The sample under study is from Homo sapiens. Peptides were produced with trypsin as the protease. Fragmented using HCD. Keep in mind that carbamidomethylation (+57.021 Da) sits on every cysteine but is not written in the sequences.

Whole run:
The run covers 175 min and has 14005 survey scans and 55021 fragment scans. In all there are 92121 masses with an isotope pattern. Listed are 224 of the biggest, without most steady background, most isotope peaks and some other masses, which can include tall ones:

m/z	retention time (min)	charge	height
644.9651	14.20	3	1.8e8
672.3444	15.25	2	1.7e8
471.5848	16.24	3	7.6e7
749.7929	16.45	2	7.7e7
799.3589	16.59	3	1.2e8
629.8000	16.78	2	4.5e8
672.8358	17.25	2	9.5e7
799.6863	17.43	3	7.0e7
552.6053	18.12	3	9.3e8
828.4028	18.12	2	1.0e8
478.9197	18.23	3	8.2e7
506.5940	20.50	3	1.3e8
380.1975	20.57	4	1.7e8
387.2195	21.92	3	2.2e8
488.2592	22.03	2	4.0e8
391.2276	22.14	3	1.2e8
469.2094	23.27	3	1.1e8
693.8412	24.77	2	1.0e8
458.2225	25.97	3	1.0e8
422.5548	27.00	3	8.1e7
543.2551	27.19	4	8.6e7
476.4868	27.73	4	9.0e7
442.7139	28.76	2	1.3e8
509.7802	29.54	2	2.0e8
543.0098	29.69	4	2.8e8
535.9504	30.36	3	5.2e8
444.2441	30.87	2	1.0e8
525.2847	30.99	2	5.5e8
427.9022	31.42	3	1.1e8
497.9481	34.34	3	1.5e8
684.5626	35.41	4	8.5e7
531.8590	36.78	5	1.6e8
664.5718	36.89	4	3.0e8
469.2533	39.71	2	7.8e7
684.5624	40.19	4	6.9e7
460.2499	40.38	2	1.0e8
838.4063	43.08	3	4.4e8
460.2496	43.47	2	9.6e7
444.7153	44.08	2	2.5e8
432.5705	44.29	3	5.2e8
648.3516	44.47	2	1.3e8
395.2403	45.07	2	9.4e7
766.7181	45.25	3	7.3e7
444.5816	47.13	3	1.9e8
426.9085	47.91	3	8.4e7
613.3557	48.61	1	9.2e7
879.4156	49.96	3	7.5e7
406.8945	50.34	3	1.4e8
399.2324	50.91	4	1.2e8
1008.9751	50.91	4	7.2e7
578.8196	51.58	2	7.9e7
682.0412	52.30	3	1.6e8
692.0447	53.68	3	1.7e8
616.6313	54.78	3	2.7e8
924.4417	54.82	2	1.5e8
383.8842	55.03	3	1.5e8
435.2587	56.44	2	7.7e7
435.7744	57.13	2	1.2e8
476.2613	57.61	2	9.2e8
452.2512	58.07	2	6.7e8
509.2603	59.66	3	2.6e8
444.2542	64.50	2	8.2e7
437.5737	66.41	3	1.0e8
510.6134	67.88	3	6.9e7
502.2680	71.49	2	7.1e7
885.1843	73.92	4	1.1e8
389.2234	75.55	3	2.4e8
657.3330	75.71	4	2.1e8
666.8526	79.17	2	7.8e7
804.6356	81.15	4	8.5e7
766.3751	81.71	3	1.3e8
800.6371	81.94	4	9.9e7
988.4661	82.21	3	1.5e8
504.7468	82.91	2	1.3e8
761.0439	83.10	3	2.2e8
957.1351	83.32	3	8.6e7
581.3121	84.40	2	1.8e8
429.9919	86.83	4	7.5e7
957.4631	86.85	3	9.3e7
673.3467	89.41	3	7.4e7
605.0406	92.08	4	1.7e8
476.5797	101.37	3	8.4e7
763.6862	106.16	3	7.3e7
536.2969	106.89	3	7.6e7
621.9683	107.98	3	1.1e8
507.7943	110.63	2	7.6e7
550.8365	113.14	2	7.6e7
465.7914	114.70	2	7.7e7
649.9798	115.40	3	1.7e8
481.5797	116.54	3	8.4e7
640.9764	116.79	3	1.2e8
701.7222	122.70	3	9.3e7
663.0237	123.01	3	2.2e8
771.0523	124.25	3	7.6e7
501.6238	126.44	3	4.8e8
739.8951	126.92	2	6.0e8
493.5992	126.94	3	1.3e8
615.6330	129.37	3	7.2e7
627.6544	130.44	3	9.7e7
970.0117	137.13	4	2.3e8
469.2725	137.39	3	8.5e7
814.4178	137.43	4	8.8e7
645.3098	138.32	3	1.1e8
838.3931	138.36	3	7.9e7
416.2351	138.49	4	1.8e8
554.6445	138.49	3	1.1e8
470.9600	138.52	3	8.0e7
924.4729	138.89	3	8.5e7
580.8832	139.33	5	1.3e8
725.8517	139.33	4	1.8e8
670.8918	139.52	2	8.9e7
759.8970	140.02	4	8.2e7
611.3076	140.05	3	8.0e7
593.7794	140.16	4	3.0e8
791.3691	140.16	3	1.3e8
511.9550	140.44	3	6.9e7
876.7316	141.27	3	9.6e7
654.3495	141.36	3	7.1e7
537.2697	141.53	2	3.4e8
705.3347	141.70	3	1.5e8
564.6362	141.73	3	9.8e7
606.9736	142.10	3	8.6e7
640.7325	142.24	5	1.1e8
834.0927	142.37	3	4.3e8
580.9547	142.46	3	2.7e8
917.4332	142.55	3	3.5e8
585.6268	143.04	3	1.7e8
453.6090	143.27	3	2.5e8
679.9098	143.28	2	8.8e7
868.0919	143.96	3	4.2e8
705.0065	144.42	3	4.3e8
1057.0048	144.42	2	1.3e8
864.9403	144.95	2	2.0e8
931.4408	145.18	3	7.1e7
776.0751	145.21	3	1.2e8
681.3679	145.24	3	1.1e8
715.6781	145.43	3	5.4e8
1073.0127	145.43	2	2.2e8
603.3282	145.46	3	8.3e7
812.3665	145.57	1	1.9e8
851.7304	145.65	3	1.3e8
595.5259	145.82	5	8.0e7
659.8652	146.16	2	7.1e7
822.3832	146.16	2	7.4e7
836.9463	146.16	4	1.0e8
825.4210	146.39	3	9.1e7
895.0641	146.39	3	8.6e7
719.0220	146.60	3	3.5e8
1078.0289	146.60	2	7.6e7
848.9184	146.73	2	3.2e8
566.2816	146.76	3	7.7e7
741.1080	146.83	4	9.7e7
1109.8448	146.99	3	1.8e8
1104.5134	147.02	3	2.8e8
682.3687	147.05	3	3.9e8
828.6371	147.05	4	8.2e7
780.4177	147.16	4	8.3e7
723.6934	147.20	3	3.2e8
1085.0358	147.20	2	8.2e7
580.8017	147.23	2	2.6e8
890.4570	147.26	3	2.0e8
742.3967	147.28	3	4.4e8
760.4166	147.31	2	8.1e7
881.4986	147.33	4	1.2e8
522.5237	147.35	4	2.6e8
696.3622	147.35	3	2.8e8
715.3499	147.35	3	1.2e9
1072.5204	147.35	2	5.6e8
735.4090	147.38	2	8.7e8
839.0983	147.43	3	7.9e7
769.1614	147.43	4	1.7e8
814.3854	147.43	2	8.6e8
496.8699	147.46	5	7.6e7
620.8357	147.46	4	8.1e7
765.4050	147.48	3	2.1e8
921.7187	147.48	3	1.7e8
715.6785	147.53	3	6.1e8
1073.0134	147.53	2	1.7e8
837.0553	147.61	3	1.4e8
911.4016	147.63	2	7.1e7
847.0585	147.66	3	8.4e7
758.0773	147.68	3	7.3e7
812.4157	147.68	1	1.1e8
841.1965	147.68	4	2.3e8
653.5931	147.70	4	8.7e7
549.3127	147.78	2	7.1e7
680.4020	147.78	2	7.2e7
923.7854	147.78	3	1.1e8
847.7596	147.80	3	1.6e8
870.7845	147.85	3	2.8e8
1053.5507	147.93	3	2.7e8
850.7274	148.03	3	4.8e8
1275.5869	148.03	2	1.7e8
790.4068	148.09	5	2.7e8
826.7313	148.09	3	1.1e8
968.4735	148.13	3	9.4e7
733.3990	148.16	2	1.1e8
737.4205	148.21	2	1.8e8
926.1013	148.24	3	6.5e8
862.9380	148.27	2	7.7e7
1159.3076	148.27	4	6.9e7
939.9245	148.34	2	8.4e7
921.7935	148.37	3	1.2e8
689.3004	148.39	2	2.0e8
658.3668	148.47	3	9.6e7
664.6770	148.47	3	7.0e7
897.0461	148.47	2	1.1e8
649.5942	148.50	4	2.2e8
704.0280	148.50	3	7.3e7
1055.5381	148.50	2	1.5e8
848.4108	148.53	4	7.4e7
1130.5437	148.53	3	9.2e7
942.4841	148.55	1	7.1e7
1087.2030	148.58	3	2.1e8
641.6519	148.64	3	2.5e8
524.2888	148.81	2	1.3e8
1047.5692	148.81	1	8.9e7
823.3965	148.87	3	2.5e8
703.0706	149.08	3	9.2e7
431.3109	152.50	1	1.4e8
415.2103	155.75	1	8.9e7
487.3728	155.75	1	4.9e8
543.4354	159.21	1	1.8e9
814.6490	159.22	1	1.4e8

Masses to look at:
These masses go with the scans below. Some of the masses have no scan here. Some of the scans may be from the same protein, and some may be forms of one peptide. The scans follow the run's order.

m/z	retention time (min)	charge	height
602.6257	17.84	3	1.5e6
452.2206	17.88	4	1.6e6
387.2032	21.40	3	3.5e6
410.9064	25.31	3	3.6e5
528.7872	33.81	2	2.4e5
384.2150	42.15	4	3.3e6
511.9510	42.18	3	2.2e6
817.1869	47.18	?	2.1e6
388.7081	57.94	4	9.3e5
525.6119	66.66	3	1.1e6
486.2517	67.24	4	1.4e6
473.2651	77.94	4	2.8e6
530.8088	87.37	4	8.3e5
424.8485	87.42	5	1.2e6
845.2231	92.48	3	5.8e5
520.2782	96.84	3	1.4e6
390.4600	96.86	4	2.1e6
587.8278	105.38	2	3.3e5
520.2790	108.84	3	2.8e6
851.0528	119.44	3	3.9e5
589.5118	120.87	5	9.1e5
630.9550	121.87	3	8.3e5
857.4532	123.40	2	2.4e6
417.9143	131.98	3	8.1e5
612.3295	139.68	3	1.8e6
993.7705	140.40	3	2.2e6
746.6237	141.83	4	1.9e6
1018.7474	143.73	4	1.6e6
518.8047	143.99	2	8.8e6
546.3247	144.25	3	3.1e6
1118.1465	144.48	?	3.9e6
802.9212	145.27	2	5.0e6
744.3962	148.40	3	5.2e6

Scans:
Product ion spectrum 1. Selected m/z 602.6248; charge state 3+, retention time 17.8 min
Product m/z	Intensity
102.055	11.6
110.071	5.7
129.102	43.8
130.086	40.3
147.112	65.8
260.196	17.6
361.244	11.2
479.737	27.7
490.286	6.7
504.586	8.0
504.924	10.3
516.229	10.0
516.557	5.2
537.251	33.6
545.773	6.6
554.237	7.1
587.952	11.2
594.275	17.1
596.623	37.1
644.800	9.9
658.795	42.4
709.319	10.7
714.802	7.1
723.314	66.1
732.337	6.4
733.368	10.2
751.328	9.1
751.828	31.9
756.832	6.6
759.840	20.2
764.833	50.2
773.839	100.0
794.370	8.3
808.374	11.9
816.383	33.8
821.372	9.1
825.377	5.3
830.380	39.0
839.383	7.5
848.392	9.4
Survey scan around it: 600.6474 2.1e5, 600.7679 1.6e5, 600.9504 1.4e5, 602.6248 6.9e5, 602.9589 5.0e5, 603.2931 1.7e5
Annotation: 102.055: immonium E, 129.102: y1-H2O, 130.086: y1-NH3, 147.112: y1, 260.196: y2, 361.244: y3, 479.737: b9(2+), 490.286: y4, 537.251: b10(2+), 594.275: b11(2+), 596.623: prec-H2O(3+), 658.795: b12(2+), 714.802: b13-NH3(2+), 723.314: b13(2+), 733.368: y6, 764.833: b14-H2O(2+), 773.839: b14(2+), 816.383: y15-H2O(2+), 821.372: b15-H2O(2+), 825.377: y15(2+), 830.380: b15(2+), 848.392: y7
Proposed sequence: RGETSGRVDDNEETIK
Est. probability: 99%

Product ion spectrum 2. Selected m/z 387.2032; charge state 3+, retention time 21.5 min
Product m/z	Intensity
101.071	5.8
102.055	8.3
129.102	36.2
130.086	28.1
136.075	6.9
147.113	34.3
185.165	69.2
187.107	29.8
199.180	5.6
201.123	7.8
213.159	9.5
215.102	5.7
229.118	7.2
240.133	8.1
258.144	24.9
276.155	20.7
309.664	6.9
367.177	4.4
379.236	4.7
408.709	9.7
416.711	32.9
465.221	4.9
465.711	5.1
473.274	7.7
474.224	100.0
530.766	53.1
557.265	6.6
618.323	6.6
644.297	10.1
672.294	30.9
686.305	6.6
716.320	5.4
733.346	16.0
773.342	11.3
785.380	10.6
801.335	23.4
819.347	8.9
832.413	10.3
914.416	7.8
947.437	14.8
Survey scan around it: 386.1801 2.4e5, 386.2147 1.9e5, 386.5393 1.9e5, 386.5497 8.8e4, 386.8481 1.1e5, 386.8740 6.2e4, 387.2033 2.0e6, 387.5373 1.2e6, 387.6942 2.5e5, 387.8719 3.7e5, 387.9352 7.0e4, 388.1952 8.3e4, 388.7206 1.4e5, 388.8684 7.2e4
Annotation: 102.055: immonium E, 129.102: y1-H2O, 130.086: y1-NH3, 147.113: y1, 185.165: a2, 187.107: int DV-CO, 201.123: int ID-CO, 213.159: b2, 215.102: int DV, 229.118: int ID, 258.144: y2-H2O, 276.155: y2, 309.664: y5(2+), 367.177: y6(2+), 416.711: y7(2+), 465.221: y8-H2O(2+), 465.711: y8-NH3(2+), 474.224: y8(2+), 530.766: y9(2+), 618.323: y5, 716.320: y6-NH3, 733.346: y6, 832.413: y7, 947.437: y8
Proposed sequence: VIDVDRGEEK
Est. probability: 99%

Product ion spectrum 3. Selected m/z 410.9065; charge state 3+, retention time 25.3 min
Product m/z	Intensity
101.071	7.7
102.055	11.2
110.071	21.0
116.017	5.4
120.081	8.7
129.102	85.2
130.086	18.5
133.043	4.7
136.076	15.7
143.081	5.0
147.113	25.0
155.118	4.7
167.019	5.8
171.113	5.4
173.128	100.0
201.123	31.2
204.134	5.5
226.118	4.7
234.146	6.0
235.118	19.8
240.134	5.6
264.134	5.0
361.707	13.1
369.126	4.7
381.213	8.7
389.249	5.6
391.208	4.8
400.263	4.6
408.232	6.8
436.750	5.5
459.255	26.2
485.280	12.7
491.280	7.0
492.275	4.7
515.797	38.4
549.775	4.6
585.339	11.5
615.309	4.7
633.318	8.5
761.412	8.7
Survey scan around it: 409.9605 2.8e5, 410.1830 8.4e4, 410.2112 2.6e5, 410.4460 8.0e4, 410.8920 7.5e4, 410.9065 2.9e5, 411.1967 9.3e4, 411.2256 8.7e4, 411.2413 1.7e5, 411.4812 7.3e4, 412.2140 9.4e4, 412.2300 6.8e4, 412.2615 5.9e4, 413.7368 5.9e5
Annotation: 129.102: y1-H2O, 130.086: y1-NH3, 147.113: y1, 171.113: int GI, 173.128: a2, 201.123: b2, 204.134: y2, 459.255: y10(2+), 515.797: y11(2+)
Proposed sequence: TVIVTGANTGIGK
Est. probability: 90%

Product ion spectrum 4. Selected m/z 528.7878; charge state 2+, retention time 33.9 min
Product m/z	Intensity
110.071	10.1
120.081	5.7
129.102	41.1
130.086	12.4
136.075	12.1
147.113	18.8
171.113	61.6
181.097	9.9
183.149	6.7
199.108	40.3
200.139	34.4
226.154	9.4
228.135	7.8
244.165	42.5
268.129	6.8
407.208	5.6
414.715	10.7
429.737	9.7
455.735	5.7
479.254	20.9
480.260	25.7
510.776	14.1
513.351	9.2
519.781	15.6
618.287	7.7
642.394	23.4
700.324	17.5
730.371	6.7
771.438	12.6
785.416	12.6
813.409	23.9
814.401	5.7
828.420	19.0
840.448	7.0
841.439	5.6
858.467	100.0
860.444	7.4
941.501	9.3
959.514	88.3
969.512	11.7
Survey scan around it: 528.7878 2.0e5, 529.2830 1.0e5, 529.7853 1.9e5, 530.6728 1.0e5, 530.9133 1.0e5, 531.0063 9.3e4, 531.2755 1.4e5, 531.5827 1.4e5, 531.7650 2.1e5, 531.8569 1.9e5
Annotation: 129.102: y1-H2O, 130.086: y1-NH3, 147.113: y1, 171.113: a2, 181.097: b2-H2O, 199.108: b2, 226.154: y2-H2O, 244.165: y2, 268.129: b3-H2O, 407.208: b7(2+), 429.737: y7(2+), 455.735: b8(2+), 480.260: y8(2+), 513.351: y4, 519.781: prec-H2O(2+), 642.394: y5, 700.324: b6, 771.438: y6, 785.416: a7, 813.409: b7, 841.439: y7-NH3, 858.467: y7, 941.501: y8-H2O, 959.514: y8
Proposed sequence: PTSEERIPK
Est. probability: 99%

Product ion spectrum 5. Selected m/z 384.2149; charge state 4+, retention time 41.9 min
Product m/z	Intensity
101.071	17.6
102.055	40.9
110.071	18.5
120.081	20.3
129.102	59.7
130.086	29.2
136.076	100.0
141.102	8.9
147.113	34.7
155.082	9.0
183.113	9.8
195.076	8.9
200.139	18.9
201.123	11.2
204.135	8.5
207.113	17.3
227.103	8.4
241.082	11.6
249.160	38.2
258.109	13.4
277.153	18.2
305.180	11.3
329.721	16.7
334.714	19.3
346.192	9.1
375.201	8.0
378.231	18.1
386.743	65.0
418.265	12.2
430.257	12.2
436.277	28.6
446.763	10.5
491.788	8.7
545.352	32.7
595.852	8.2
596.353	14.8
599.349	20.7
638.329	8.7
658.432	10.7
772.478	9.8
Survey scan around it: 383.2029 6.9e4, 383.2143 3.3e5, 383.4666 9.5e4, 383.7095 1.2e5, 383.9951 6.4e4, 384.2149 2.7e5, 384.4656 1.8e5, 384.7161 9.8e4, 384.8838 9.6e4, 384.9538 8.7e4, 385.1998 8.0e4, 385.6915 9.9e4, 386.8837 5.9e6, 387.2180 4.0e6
Annotation: 101.071: immonium Q, 102.055: immonium E, 129.102: y1-H2O, 130.086: y1-NH3, 136.076: immonium Y, 147.113: y1, 249.160: a2, 258.109: int QE, 277.153: b2, 329.721: y5(2+), 378.231: y6-NH3(2+), 386.743: y6(2+), 436.277: y7(2+), 491.788: y8-H2O(2+), 545.352: y4, 658.432: y5, 772.478: y6
Proposed sequence: YLQEEVNINRKK
Est. probability: 99%

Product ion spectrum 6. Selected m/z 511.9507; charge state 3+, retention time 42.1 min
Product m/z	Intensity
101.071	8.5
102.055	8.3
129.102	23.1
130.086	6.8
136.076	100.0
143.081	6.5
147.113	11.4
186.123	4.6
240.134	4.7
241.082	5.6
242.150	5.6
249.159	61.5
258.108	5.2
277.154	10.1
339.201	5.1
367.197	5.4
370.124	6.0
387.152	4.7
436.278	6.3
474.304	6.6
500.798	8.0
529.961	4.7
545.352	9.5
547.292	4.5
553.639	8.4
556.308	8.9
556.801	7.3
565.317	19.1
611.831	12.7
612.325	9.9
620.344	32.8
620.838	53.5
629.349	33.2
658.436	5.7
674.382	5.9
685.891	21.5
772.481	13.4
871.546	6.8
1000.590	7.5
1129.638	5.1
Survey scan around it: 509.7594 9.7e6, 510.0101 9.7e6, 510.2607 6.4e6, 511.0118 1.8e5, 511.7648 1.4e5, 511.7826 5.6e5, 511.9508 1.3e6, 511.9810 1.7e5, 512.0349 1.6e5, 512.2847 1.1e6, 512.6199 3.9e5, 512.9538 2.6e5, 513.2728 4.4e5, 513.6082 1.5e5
The same neutral mass as scan 5, at another charge and at about the same time. Recurring here: scan 5's b2, y1, y4, y5, y6 and y7(2+).
Annotation: 101.071: immonium Q, 102.055: immonium E, 129.102: y1-H2O, 130.086: y1-NH3, 136.076: immonium Y, 147.113: y1, 242.150: int LQ, 249.159: a2, 258.108: int QE, 277.154: b2, 387.152: int QEE, 436.278: y7(2+), 500.798: y8(2+), 545.352: y4, 556.801: y9-NH3(2+), 565.317: y9(2+), 620.344: y10-H2O(2+), 620.838: y10-NH3(2+), 629.349: y10(2+), 658.436: y5, 685.891: y11(2+), 772.481: y6, 871.546: y7, 1000.590: y8, 1129.638: y9
Proposed sequence: YLQEEVNINRKK
Est. probability: 99%

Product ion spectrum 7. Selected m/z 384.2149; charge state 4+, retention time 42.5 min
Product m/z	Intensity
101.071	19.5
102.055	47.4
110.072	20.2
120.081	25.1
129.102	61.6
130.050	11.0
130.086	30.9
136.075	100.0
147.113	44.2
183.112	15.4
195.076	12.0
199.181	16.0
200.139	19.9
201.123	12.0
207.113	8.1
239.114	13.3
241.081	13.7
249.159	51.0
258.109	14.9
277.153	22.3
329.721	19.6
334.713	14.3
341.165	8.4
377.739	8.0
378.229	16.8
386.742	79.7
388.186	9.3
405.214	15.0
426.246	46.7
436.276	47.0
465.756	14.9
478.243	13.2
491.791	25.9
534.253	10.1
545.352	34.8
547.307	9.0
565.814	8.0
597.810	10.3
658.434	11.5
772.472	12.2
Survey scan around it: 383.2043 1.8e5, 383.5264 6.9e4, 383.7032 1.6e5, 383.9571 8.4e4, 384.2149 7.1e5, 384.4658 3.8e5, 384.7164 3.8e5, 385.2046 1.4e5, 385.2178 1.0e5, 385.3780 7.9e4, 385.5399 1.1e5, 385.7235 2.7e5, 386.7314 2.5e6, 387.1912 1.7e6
Same precursor as scan 5. The peaks in common include scan 5's b2, y1, y4, y5, y5(2+), y6, y6(2+) and y7(2+).
Annotation: 101.071: immonium Q, 102.055: immonium E, 129.102: y1-H2O, 130.086: y1-NH3, 136.075: immonium Y, 147.113: y1, 249.159: a2, 258.109: int QE, 277.153: b2, 329.721: y5(2+), 378.229: y6-NH3(2+), 386.742: y6(2+), 388.186: b3-NH3, 405.214: b3, 436.276: y7(2+), 491.791: y8-H2O(2+), 534.253: b4, 545.352: y4, 658.434: y5, 772.472: y6
Proposed sequence: YLQEEVNINRKK
Est. probability: 99%

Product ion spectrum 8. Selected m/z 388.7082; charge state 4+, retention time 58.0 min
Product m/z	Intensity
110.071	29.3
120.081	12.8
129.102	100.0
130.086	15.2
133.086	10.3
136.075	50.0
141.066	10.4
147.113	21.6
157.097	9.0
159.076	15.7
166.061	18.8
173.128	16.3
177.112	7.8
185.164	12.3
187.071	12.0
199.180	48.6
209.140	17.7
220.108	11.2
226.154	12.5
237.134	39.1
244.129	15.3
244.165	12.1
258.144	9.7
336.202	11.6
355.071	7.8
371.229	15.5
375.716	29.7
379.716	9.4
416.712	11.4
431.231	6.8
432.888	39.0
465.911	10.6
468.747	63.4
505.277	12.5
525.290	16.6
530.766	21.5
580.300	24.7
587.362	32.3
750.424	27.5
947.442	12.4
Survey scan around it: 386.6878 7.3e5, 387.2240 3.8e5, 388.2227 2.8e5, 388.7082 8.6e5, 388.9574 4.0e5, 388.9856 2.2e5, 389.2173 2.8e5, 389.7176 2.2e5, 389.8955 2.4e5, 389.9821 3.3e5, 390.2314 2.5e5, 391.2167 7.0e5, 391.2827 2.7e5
Relative to scan 2, this peptide measures about 392.22 Da heavier. Shared peaks include that scan's y1, y7(2+), y8 and y9(2+).
Annotation: 110.071: immonium H, 129.102: a2, 130.086: y1-NH3, 147.113: y1, 157.097: b2, 258.144: y2-H2O, 336.202: int VVH, 416.712: y7(2+), 432.888: y11(3+), 465.911: y12(3+), 530.766: y9(2+), 580.300: y10(2+), 587.362: b6-H2O, 947.442: y8
Proposed sequence: GVVHVIDVDRGEEK
Est. probability: 99%

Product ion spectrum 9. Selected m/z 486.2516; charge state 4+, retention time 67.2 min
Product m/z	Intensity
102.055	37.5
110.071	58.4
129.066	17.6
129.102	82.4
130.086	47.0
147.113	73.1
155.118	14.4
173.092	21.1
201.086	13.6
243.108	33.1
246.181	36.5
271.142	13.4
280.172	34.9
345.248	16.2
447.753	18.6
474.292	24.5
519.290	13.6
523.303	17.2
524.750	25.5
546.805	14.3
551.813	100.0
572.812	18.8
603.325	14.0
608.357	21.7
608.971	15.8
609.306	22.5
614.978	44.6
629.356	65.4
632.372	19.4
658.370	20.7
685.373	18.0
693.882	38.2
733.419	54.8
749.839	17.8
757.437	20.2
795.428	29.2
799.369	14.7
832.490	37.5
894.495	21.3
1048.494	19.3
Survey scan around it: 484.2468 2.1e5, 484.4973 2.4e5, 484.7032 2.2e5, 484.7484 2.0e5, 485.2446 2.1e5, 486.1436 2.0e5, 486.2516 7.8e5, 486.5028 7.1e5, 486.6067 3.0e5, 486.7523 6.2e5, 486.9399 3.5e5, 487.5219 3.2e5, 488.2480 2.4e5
Annotation: 102.055: immonium E, 110.071: immonium H, 129.102: y1-H2O, 130.086: y1-NH3, 147.113: y1, 246.181: y2, 345.248: y3, 447.753: b8(2+), 474.292: y4, 524.750: y9(2+), 546.805: b10(2+), 614.978: y16(3+), 757.437: b7, 799.369: b14(2+), 894.495: b8, 1048.494: y9
Proposed sequence: VMRTVGIHPTCSEEVVK
Est. probability: 99%

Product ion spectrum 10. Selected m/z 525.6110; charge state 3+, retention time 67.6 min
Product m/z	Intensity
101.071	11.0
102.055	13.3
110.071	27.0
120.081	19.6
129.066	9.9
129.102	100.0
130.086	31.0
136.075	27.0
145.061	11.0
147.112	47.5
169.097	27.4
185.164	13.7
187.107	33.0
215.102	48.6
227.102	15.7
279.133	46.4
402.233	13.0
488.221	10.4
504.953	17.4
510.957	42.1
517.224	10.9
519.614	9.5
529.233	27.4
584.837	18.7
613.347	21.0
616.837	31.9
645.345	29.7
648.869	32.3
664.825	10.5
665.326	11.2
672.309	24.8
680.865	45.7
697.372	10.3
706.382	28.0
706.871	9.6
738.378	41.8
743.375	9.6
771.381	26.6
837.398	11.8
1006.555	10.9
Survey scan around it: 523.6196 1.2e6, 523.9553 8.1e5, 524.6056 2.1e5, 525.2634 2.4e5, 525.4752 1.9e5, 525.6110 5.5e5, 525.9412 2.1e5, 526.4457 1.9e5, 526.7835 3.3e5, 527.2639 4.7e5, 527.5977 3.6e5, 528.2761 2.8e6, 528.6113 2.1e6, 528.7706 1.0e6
Annotation: 101.071: immonium Q, 102.055: immonium E, 129.102: y1-H2O, 130.086: y1-NH3, 147.112: y1, 187.107: a2, 215.102: b2, 584.837: y10-CH4SO(2+), 613.347: y11-CH4SO(2+), 616.837: y10(2+), 645.345: y11(2+), 648.869: y12-CH4SO(2+), 680.865: y12(2+), 706.382: y13-CH4SO(2+), 738.378: y13(2+)
Proposed sequence: VDAGPETM(+15.99)TQRLLK
Est. probability: 85%
Other contenders: none of these (confidence 15%)

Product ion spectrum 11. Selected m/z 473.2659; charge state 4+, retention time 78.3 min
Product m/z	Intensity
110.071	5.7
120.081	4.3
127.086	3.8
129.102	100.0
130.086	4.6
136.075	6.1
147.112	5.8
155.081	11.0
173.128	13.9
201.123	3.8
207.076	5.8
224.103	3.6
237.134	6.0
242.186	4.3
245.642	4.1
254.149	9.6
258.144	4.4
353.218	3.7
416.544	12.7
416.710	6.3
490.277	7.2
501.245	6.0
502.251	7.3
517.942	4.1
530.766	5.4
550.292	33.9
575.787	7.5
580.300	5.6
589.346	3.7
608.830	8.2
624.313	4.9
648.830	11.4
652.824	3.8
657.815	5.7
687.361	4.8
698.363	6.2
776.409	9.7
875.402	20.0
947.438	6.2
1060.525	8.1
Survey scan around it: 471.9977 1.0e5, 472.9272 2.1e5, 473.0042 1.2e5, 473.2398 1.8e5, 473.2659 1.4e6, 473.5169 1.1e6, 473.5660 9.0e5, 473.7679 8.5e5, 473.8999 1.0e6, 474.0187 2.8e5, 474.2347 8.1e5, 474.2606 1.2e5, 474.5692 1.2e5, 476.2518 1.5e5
Against scan 8, the neutral mass is about 338.23 Da heavier. The peaks in common include that scan's y1, y7(2+), y8, y9(2+) and y10(2+).
Annotation: 110.071: immonium H, 129.102: y1-H2O, 130.086: y1-NH3, 147.112: y1, 242.186: b2, 254.149: int PGV, 258.144: y2-H2O, 353.218: int PGVV, 416.710: y7(2+), 490.277: int PGVVH, 517.942: y14(3+), 530.766: y9(2+), 550.292: y15(3+), 580.300: y10(2+), 589.346: int PGVVHV, 648.830: y11(2+), 698.363: y12(2+), 776.409: y14(2+), 947.438: y8, 1060.525: y9
Proposed sequence: LKPGVVHVIDVDRGEEK
Est. probability: 99%

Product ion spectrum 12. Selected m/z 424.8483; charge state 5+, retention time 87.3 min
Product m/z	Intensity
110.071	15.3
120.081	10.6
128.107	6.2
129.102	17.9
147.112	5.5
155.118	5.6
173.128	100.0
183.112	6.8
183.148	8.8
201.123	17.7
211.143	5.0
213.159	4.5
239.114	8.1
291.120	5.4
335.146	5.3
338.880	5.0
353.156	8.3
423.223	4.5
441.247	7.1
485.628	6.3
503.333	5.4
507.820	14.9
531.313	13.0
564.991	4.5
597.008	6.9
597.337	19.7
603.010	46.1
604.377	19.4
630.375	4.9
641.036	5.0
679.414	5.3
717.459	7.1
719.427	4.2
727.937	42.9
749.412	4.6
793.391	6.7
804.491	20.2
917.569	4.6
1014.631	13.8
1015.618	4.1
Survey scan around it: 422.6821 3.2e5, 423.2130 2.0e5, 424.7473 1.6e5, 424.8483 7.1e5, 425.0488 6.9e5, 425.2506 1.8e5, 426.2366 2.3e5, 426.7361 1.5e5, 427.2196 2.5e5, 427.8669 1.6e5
Annotation: 110.071: immonium H, 129.102: y1-H2O, 147.112: y1, 173.128: a2, 183.112: b2-H2O, 183.148: int PL-CO, 201.123: b2, 211.143: int PL, 239.114: int TH, 335.146: int NTH-H2O, 338.880: y9(3+), 353.156: int NTH, 441.247: int PSQK, 485.628: y13(3+), 503.333: y4, 507.820: y9(2+), 531.313: y14(3+), 564.991: y15(3+), 603.010: y16(3+), 604.377: y5, 679.414: y12(2+), 717.459: y6, 719.427: y13-NH3(2+), 727.937: y13(2+), 804.491: y7, 917.569: y8, 1014.631: y9
Proposed sequence: LSINTHPSQKPLSITVRTK
Est. probability: 99%

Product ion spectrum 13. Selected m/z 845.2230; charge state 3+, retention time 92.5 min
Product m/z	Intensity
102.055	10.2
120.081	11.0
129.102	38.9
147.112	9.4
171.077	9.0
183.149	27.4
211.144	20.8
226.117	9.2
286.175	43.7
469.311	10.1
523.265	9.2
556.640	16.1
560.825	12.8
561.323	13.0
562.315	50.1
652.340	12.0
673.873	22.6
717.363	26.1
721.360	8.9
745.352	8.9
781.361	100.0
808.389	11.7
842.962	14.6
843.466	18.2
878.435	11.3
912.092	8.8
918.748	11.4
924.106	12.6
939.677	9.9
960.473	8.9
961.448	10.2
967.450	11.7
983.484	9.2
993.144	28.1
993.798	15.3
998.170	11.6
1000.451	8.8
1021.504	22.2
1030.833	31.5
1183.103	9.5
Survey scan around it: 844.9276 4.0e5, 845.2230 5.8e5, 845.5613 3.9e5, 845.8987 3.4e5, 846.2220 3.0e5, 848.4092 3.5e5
Annotation: none made
Proposed sequence: not identified

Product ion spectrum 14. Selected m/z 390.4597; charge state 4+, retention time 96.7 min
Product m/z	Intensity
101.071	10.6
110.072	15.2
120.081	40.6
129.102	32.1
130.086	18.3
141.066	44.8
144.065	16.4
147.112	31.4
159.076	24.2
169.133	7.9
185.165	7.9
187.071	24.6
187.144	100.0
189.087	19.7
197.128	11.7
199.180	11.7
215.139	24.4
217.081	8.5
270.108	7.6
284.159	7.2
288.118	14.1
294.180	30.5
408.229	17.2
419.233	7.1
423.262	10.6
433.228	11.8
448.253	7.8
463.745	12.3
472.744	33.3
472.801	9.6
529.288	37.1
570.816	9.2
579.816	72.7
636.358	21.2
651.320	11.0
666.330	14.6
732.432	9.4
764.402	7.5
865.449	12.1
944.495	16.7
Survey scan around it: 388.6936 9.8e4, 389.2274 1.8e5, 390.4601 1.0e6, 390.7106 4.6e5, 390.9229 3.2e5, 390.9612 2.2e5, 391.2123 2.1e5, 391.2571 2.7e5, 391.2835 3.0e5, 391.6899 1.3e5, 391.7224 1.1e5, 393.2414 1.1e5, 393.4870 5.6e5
Annotation: 110.072: immonium H, 120.081: immonium F, 129.102: y1-H2O, 130.086: y1-NH3, 147.112: y1, 159.076: a2, 187.071: b2, 187.144: int TL-CO, 189.087: int DT-CO, 197.128: int TL-H2O, 215.139: int TL, 217.081: int DT, 270.108: b3-H2O, 288.118: b3, 294.180: y2, 408.229: y6(2+), 463.745: y7-H2O(2+), 529.288: y8(2+), 570.816: y9-H2O(2+), 579.816: y9(2+), 636.358: y10(2+), 944.495: y7
Proposed sequence: ADTLTLEERVHFK
Est. probability: 99%

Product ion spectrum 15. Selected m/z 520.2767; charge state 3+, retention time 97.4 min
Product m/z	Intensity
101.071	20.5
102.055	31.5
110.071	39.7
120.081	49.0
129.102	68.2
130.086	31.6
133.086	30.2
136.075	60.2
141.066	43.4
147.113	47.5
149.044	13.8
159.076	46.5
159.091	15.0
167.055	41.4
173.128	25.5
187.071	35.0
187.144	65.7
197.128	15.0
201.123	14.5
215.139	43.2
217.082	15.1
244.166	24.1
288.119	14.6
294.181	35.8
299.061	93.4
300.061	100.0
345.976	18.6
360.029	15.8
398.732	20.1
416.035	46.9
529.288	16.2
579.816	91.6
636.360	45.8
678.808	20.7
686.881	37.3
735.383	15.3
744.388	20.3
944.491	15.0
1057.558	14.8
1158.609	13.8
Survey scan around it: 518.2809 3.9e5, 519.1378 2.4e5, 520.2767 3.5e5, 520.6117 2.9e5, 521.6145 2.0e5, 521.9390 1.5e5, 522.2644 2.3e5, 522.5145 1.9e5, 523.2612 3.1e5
Same neutral mass as scan 14, in a different charge state. Shared peaks include scan 14's b2, b3, y1, y2, y7, y8(2+), y9(2+) and y10(2+).
Annotation: 102.055: immonium E, 110.071: immonium H, 120.081: immonium F, 129.102: y1-H2O, 130.086: y1-NH3, 147.113: y1, 159.076: a2, 187.071: b2, 187.144: int TL-CO, 197.128: int TL-H2O, 215.139: int TL, 217.082: int DT, 288.119: b3, 294.181: y2, 529.288: y8(2+), 579.816: y9(2+), 636.360: y10(2+), 686.881: y11(2+), 735.383: y12-H2O(2+), 944.491: y7, 1158.609: y9
Proposed sequence: ADTLTLEERVHFK
Est. probability: 99%

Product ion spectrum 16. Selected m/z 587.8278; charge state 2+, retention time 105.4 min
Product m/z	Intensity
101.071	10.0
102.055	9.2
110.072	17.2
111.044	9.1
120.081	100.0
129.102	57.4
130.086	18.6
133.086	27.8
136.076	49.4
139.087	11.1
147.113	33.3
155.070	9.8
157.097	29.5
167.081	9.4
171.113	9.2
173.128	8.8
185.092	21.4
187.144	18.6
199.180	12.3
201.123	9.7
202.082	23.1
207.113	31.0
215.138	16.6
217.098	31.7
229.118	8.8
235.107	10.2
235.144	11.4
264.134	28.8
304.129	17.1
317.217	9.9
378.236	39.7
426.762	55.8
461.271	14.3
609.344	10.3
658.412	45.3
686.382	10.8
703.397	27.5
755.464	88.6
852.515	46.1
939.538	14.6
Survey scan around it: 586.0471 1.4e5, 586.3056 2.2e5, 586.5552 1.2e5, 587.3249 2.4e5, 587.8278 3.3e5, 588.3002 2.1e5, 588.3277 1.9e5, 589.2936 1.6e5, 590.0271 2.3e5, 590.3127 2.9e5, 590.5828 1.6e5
Annotation: 120.081: immonium F, 129.102: y1-H2O, 130.086: y1-NH3, 147.113: y1, 157.097: int SP-CO, 167.081: int SP-H2O, 173.128: int LS-CO, 185.092: int SP, 187.144: int IT-CO, 201.123: int LS, 207.113: a2, 215.138: int IT, 217.098: b2-H2O, 235.107: b2, 304.129: b3-H2O, 378.236: y7(2+), 426.762: y8(2+), 461.271: y9-H2O(2+), 658.412: y6, 755.464: y7, 852.515: y8
Proposed sequence: FSSPPPLSITK isolated at M+1
Est. probability: 99%

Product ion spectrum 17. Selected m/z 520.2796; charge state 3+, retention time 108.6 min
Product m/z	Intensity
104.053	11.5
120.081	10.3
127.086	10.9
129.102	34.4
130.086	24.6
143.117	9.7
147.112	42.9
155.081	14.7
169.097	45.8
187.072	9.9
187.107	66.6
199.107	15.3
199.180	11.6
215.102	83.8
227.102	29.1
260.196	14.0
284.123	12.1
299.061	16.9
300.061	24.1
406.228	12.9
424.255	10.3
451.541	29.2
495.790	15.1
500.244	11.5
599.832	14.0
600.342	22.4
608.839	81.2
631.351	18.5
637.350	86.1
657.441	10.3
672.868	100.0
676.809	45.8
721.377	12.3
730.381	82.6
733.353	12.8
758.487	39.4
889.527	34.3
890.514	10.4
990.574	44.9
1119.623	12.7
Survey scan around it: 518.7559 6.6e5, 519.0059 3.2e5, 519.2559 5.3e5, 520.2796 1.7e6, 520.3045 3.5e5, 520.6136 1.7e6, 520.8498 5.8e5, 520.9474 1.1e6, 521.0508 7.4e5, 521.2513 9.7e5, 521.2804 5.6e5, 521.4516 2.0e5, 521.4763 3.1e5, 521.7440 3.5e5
Against scan 10, the neutral mass is about 15.99 Da lighter. Shared peaks include scan 10's b2 and y1. Moved by the same mass, divided by the ion's charge: that scan's y10(2+) to 608.839, y11(2+) to 637.350, y12(2+) to 672.868, y13(2+) to 730.381.
Annotation: 104.053: immonium M, 127.086: int GP-CO, 129.102: y1-H2O, 130.086: y1-NH3, 147.112: y1, 155.081: int GP, 187.072: int DA, 187.107: a2, 199.107: int PE-CO, 215.102: b2, 227.102: int PE, 260.196: y2, 284.123: int GPE, 495.790: y8(2+), 599.832: y10-H2O(2+), 608.839: y10(2+), 637.350: y11(2+), 657.441: y5, 672.868: y12(2+), 721.377: y13-H2O(2+), 730.381: y13(2+), 758.487: y6, 889.527: y7, 990.574: y8, 1119.623: y9
Proposed sequence: VDAGPETMTQRLLK
Est. probability: 99%

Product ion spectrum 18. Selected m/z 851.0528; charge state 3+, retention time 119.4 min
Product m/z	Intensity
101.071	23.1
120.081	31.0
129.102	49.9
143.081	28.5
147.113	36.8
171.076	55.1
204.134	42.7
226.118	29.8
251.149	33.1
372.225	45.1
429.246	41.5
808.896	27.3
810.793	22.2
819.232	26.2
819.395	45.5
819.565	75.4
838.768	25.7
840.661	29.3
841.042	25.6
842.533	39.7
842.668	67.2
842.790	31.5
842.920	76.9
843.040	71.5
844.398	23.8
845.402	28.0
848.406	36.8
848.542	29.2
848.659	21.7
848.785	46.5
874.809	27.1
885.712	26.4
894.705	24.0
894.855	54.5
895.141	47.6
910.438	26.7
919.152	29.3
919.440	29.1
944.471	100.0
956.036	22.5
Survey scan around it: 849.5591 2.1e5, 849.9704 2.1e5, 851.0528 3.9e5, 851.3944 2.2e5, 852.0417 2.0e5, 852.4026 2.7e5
Annotation: none made
Proposed sequence: unidentified

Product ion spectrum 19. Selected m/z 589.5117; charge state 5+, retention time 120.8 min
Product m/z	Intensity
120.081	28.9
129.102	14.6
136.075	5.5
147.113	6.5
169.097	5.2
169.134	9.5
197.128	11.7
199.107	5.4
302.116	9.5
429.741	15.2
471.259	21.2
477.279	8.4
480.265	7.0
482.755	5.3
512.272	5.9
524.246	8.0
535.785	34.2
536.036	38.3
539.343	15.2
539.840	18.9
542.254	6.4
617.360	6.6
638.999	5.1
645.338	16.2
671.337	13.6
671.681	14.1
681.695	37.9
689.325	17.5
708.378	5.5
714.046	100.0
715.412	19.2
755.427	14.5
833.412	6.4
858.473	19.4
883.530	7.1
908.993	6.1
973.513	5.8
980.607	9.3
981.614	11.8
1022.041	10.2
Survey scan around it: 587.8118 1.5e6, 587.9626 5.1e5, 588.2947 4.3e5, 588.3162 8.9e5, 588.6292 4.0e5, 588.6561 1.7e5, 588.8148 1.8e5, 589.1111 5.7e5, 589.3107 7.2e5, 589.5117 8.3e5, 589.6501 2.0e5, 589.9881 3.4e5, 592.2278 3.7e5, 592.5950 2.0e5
Annotation: 120.081: immonium F, 129.102: y1-H2O, 147.113: y1, 169.097: int AP, 199.107: int PT, 524.246: b6-H2O, 542.254: b6, 645.338: y10(2+), 681.695: y17(3+), 689.325: b7, 714.046: y18(3+), 908.993: y15(2+), 973.513: y16(2+), 1022.041: y17(2+)
Proposed sequence: QGAPTSFLPPEASQLKPDRQQFQSRK isolated at M+2
Est. probability: 90%

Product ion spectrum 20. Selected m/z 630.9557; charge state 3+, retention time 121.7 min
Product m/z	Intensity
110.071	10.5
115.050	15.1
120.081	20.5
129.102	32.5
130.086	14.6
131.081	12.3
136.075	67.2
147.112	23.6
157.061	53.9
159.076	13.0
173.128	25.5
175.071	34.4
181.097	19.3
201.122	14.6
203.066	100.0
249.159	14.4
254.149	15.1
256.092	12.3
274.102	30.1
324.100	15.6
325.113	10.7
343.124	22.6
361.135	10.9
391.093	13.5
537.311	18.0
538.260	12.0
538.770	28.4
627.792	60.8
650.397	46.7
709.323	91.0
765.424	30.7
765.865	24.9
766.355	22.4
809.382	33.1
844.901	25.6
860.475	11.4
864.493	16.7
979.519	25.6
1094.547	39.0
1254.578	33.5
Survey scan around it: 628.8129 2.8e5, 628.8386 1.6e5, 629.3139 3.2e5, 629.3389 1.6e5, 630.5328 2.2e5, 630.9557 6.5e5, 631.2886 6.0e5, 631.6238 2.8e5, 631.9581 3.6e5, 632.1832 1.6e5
Annotation: 120.081: immonium F, 129.102: y1-H2O, 130.086: y1-NH3, 131.081: int AS-CO, 136.075: immonium Y, 147.112: y1, 159.076: int AS, 173.128: int SL-CO, 175.071: a2, 201.122: int SL, 203.066: b2, 256.092: b3-H2O, 274.102: b3, 324.100: int YC, 343.124: b4-H2O, 361.135: b4, 391.093: int CDD, 537.311: y4, 538.770: y9-H2O(2+), 627.792: y10(2+), 650.397: y5, 709.323: y11(2+), 765.424: y6, 765.865: y12(2+), 809.382: y13(2+), 844.901: y14(2+), 864.493: y7, 979.519: y8, 1094.547: y9, 1254.578: y10
Proposed sequence: SDASLYCDDVDIRFSK
Est. probability: 99%

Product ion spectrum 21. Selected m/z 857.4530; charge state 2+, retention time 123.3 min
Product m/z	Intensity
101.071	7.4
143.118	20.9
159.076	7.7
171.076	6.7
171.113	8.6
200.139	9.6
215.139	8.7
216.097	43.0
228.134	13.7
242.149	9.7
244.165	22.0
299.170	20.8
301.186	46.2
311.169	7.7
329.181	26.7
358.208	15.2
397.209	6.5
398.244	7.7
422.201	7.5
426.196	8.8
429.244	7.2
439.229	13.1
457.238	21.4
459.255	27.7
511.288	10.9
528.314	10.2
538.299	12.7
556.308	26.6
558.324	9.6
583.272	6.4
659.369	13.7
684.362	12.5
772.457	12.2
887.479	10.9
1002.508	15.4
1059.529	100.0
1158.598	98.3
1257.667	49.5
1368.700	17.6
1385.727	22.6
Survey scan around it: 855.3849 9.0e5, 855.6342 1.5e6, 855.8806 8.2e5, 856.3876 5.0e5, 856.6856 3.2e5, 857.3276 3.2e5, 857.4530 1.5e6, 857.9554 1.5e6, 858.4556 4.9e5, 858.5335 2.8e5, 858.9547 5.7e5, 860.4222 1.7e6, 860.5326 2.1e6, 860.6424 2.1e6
Annotation: none made
Proposed sequence: not identified

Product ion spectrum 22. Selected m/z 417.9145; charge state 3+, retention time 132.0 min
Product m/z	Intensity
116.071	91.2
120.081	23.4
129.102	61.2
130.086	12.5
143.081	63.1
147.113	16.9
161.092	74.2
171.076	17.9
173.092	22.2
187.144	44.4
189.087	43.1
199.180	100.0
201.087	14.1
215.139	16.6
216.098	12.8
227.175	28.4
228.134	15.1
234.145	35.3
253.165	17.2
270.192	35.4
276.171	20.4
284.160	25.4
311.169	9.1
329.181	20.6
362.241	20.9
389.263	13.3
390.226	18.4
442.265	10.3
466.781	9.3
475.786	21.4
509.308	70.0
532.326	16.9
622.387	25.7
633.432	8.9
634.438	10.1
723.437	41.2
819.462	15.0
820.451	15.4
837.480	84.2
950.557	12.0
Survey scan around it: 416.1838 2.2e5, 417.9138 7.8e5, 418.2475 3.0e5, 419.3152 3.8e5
Annotation: 120.081: immonium F, 129.102: y1-H2O, 130.086: y1-NH3, 147.113: y1, 161.092: a2, 171.076: b2-H2O, 187.144: int TL-CO, 189.087: b2, 199.180: int LI-CO, 215.139: int TL, 216.098: int NT, 227.175: int LI, 228.134: int IN, 234.145: y2, 276.171: int FK, 284.160: b3-H2O, 311.169: int INT-H2O, 329.181: int INT, 362.241: y3, 442.265: int TLIN, 466.781: y8-H2O(2+), 475.786: y8(2+), 509.308: y4, 532.326: y9(2+), 622.387: y5, 723.437: y6, 819.462: y7-H2O, 820.451: y7-NH3, 837.480: y7, 950.557: y8
Proposed sequence: STLINTLFKSK
Est. probability: 99%

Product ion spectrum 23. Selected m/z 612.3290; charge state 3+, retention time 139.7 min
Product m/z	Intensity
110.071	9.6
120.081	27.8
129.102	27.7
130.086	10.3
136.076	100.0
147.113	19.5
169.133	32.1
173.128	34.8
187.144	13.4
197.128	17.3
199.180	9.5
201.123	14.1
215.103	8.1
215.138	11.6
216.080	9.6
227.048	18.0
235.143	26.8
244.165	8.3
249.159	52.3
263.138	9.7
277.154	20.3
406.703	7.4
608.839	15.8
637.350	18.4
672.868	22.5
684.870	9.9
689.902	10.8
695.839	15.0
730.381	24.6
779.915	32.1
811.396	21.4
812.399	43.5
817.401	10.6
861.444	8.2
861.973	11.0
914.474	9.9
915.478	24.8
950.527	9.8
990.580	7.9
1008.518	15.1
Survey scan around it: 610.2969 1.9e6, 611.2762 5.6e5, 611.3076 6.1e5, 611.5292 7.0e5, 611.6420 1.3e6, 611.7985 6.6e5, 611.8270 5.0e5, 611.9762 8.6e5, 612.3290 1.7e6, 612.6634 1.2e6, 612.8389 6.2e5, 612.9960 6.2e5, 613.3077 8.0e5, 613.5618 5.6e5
Relative to scan 17, the neutral mass is about 276.15 Da heavier. Recurring here: scan 17's y1, y8, y10(2+), y11(2+), y12(2+) and y13(2+).
Annotation: 129.102: y1-H2O, 130.086: y1-NH3, 136.076: immonium Y, 147.113: y1, 187.144: y3(2+), 215.103: int VD, 235.143: int YV-CO, 249.159: a2, 263.138: int YV, 277.154: b2, 608.839: y10(2+), 637.350: y11(2+), 672.868: y12(2+), 730.381: y13(2+), 779.915: y14(2+), 861.444: y15(2+), 990.580: y8
Proposed sequence: LYVDAGPETMTQRLLK
Est. probability: 99%

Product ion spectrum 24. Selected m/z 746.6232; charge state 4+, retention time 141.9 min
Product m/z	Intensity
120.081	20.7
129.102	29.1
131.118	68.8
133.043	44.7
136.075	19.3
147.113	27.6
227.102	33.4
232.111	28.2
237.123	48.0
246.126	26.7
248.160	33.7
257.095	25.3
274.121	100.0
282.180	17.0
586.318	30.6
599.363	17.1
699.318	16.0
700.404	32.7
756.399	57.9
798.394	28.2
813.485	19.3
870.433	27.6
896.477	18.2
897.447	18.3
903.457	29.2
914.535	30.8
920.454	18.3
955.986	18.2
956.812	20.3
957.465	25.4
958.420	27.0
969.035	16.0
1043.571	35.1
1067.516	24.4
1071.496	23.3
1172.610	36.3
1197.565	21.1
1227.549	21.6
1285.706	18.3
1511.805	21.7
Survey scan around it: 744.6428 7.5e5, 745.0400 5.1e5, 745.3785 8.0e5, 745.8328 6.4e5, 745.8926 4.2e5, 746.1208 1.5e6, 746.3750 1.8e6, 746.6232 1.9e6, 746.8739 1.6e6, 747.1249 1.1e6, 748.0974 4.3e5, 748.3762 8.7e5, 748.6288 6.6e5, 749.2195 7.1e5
Annotation: 129.102: y1-H2O, 133.043: immonium C(cam), 147.113: y1, 227.102: int PE, 246.126: a2, 248.160: y2, 274.121: b2, 699.318: int PELEET, 700.404: y6, 756.399: y13(2+), 813.485: y7, 870.433: y23(3+), 903.457: y24(3+), 914.535: y8, 955.986: y17(2+), 958.420: b8, 1043.571: y9, 1071.496: b9, 1172.610: y10, 1285.706: y11, 1511.805: y13
Proposed sequence: ICVGCPRDIPTNSPELEETLTHTITK isolated at M+2
Est. probability: 99%

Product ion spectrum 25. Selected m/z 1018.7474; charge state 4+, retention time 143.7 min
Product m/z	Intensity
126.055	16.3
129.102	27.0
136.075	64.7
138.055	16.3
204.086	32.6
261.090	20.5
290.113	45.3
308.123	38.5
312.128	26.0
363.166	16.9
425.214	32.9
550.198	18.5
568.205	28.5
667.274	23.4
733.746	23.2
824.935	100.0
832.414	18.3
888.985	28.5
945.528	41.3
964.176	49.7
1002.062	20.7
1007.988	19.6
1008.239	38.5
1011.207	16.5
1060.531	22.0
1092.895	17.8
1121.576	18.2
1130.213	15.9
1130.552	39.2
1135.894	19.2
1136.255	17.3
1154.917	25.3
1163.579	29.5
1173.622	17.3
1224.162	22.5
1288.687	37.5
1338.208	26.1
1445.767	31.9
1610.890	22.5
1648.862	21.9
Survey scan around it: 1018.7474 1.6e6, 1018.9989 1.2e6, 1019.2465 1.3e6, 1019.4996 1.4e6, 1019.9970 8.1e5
Annotation: 129.102: y1-H2O, 136.075: immonium Y, 261.090: int ME, 290.113: b3-H2O, 308.123: b3, 550.198: b5-H2O, 568.205: b5, 667.274: b6, 824.935: y15(2+), 832.414: y7, 888.985: y16(2+), 945.528: y17(2+), 964.176: y26(3+), 1002.062: y18(2+), 1060.531: y9, 1092.895: y29(3+), 1135.894: y30(3+), 1173.622: y21(2+), 1224.162: y22(2+), 1288.687: y23(2+), 1338.208: y24(2+), 1445.767: y26(2+), 1648.862: y15
Proposed sequence: GSYMEVEDNR(+0.98)SQVETDDLILKPGVVHVIDVDRGEEK
Est. probability: 90%

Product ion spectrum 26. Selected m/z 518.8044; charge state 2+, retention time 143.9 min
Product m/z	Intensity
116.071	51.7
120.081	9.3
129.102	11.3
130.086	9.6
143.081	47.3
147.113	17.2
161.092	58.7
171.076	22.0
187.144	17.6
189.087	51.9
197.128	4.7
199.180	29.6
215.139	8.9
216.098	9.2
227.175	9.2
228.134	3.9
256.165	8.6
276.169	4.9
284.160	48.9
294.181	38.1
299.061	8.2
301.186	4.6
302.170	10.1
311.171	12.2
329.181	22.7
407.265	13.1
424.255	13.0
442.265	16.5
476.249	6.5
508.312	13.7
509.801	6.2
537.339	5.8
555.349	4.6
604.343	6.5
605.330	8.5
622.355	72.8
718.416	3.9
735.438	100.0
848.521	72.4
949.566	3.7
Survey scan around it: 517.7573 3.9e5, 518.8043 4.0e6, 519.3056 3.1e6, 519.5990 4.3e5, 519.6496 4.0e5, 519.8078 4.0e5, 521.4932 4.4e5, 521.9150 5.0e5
Compared with scan 22, the neutral mass is about 215.13 Da lighter. Shared peaks include scan 22's b2 and y1. Moved by the same mass: scan 22's y4 to 294.181 (y2 here), y5 to 407.265 (y3 here), y6 to 508.312 (y4 here), y7 to 622.355 (y5 here), y8 to 735.438 (y6 here).
Annotation: 120.081: immonium F, 129.102: y1-H2O, 130.086: y1-NH3, 147.113: y1, 161.092: a2, 171.076: b2-H2O, 187.144: int TL-CO, 189.087: b2, 197.128: int TL-H2O, 199.180: int LI-CO, 215.139: int TL, 216.098: int NT, 227.175: int LI, 228.134: int IN, 276.169: y2-H2O, 284.160: b3-H2O, 294.181: y2, 302.170: b3, 311.171: int INT-H2O, 329.181: int INT, 407.265: y3, 442.265: int TLIN, 476.249: int NTLF, 508.312: y4, 509.801: prec-H2O(2+), 604.343: y5-H2O, 605.330: y5-NH3, 622.355: y5, 718.416: y6-NH3, 735.438: y6, 848.521: y7, 949.566: y8
Proposed sequence: STLINTLFK
Est. probability: 99%

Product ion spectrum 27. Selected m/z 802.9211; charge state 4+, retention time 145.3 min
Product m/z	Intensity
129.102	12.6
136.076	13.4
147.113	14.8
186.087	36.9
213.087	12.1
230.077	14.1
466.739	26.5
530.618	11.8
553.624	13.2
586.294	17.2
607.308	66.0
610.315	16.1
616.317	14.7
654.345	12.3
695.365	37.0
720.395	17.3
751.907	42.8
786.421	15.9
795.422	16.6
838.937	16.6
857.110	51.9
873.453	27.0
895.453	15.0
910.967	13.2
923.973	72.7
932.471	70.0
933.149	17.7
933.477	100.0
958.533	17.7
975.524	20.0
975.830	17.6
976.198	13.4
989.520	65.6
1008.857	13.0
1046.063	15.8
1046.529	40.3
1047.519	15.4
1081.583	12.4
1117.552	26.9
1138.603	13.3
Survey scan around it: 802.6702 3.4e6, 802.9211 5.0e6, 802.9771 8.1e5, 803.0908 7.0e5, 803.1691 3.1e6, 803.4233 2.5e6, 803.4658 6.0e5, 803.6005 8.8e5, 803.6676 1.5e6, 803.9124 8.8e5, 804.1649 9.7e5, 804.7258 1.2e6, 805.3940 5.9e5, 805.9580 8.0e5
Annotation: 129.102: y1-H2O, 136.076: immonium Y, 147.113: y1, 186.087: int AN, 213.087: int PD, 466.739: y8(2+), 530.618: b16(3+), 586.294: b6, 607.308: y5, 695.365: b14(2+), 720.395: y6, 751.907: b15(2+), 786.421: b16-H2O(2+), 795.422: b16(2+), 838.937: b17(2+), 873.453: b18-H2O(2+), 923.973: b19-H2O(2+), 932.471: y8, 933.477: y8 13C, 989.520: b20(2+), 1046.063: b21(2+), 1081.583: b22(2+), 1117.552: y10, 1138.603: b23(2+)
Proposed sequence: GARVSDFGGRSLSVLSSSTIIANPDIPEAYK isolated at M+1
Est. probability: 90%

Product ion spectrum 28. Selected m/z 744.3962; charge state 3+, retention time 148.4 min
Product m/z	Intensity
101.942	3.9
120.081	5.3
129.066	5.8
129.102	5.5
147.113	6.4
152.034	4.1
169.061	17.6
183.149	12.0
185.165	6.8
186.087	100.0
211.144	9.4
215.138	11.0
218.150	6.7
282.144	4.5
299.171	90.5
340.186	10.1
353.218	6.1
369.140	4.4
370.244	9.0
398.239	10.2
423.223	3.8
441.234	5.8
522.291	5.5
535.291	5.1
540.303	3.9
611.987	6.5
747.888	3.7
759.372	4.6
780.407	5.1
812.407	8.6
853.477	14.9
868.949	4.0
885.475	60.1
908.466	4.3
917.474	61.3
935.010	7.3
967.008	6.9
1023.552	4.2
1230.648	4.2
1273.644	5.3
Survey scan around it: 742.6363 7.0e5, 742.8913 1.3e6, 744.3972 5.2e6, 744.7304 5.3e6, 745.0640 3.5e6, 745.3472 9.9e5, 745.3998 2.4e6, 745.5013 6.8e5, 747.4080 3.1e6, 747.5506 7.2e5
Annotation: 129.102: y1-H2O, 147.113: y1, 169.061: b2-NH3, 183.149: int PL-CO, 186.087: b2, 211.144: int PL, 218.150: y2, 282.144: b3-NH3, 299.171: b3, 340.186: int PLE, 370.244: a4, 398.239: b4, 441.234: int PLET, 535.291: y5, 540.303: int PLETV, 747.888: y13(2+), 780.407: y14-CH4SO(2+), 812.407: y14(2+), 868.949: y15(2+), 885.475: y16-CH4SO(2+), 908.466: y16-H2O(2+), 917.474: y16(2+), 935.010: y17-CH4SO(2+), 967.008: y17(2+), 1023.552: y18(2+), 1230.648: y11-CH4SO
Proposed sequence: GQLVPLETVLDM(+15.99)LRDAM(+15.99)VAK
Est. probability: 90%

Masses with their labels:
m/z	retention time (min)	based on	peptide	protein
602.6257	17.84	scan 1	RGETSGRVDDNEETIK	AK1
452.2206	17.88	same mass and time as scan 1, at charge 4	RGETSGRVDDNEETIK	AK1
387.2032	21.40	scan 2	VIDVDRGEEK	AQP4
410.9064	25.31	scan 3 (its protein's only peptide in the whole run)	TVIVTGANTGIGK	RDH13 (rests on one peptide)
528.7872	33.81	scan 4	PTSEERIPK	SEPTIN9
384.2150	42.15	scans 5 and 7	YLQEEVNINRKK	SEPTIN9
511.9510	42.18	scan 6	YLQEEVNINRKK	SEPTIN9
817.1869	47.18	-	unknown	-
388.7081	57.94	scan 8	GVVHVIDVDRGEEK	AQP4
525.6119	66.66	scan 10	VDAGPETM(+15.99)TQRLLK	AK1
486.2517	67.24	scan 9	VMRTVGIHPTCSEEVVK	TXNRD2
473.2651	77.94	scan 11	LKPGVVHVIDVDRGEEK	AQP4
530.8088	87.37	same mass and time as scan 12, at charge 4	LSINTHPSQKPLSITVRTK	C3
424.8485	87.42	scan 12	LSINTHPSQKPLSITVRTK	C3
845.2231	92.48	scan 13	unknown	-
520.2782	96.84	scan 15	ADTLTLEERVHFK	SEPTIN9
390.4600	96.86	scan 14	ADTLTLEERVHFK	SEPTIN9
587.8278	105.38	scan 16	FSSPPPLSITK isolated at M+1	RASGRF1
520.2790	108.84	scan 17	VDAGPETMTQRLLK	AK1
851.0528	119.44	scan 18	unknown	-
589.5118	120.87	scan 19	QGAPTSFLPPEASQLKPDRQQFQSRK isolated at M+2	HNRNPUL1
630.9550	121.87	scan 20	SDASLYCDDVDIRFSK	RASGRF1
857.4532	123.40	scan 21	unknown	-
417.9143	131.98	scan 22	STLINTLFKSK	SEPTIN9
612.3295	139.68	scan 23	LYVDAGPETMTQRLLK	AK1
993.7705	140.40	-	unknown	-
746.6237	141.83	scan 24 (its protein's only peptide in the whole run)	ICVGCPRDIPTNSPELEETLTHTITK isolated at M+2	KNG1 (rests on one peptide)
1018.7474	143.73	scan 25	GSYMEVEDNR(+0.98)SQVETDDLILKPGVVHVIDVDRGEEK	AQP4
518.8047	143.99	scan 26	STLINTLFK	SEPTIN9
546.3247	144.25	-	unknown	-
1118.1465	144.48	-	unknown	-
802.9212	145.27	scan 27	GARVSDFGGRSLSVLSSSTIIANPDIPEAYK isolated at M+1	RPA1
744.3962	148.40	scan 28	GQLVPLETVLDM(+15.99)LRDAM(+15.99)VAK	AK1

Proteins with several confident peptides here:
- Scans 1, 10, 17, 23 and 28: 4 peptides of Adenylate kinase isoenzyme 1 (AK1, P00568). These scans cover residues 64-83 and 116-147 of its 194 residues.
- Scans 2, 8, 11 and 25: 4 peptides of Aquaporin-4 (AQP4, P55087). These scans cover residues 275-310 of its 323 residues.
- Scans 4, 5, 6, 7, 14, 15, 22 and 26: 5 peptides of Septin-9 (SEPTIN9, Q9UHD8). These scans cover residues 312-322, 330-338, 390-401 and 446-458 of its 586 residues.
- Scans 16 and 20: 2 peptides of Ras-specific guanine nucleotide-releasing factor 1 (RASGRF1, Q13972). These scans cover residues 623-638 and 737-747 of its 1273 residues.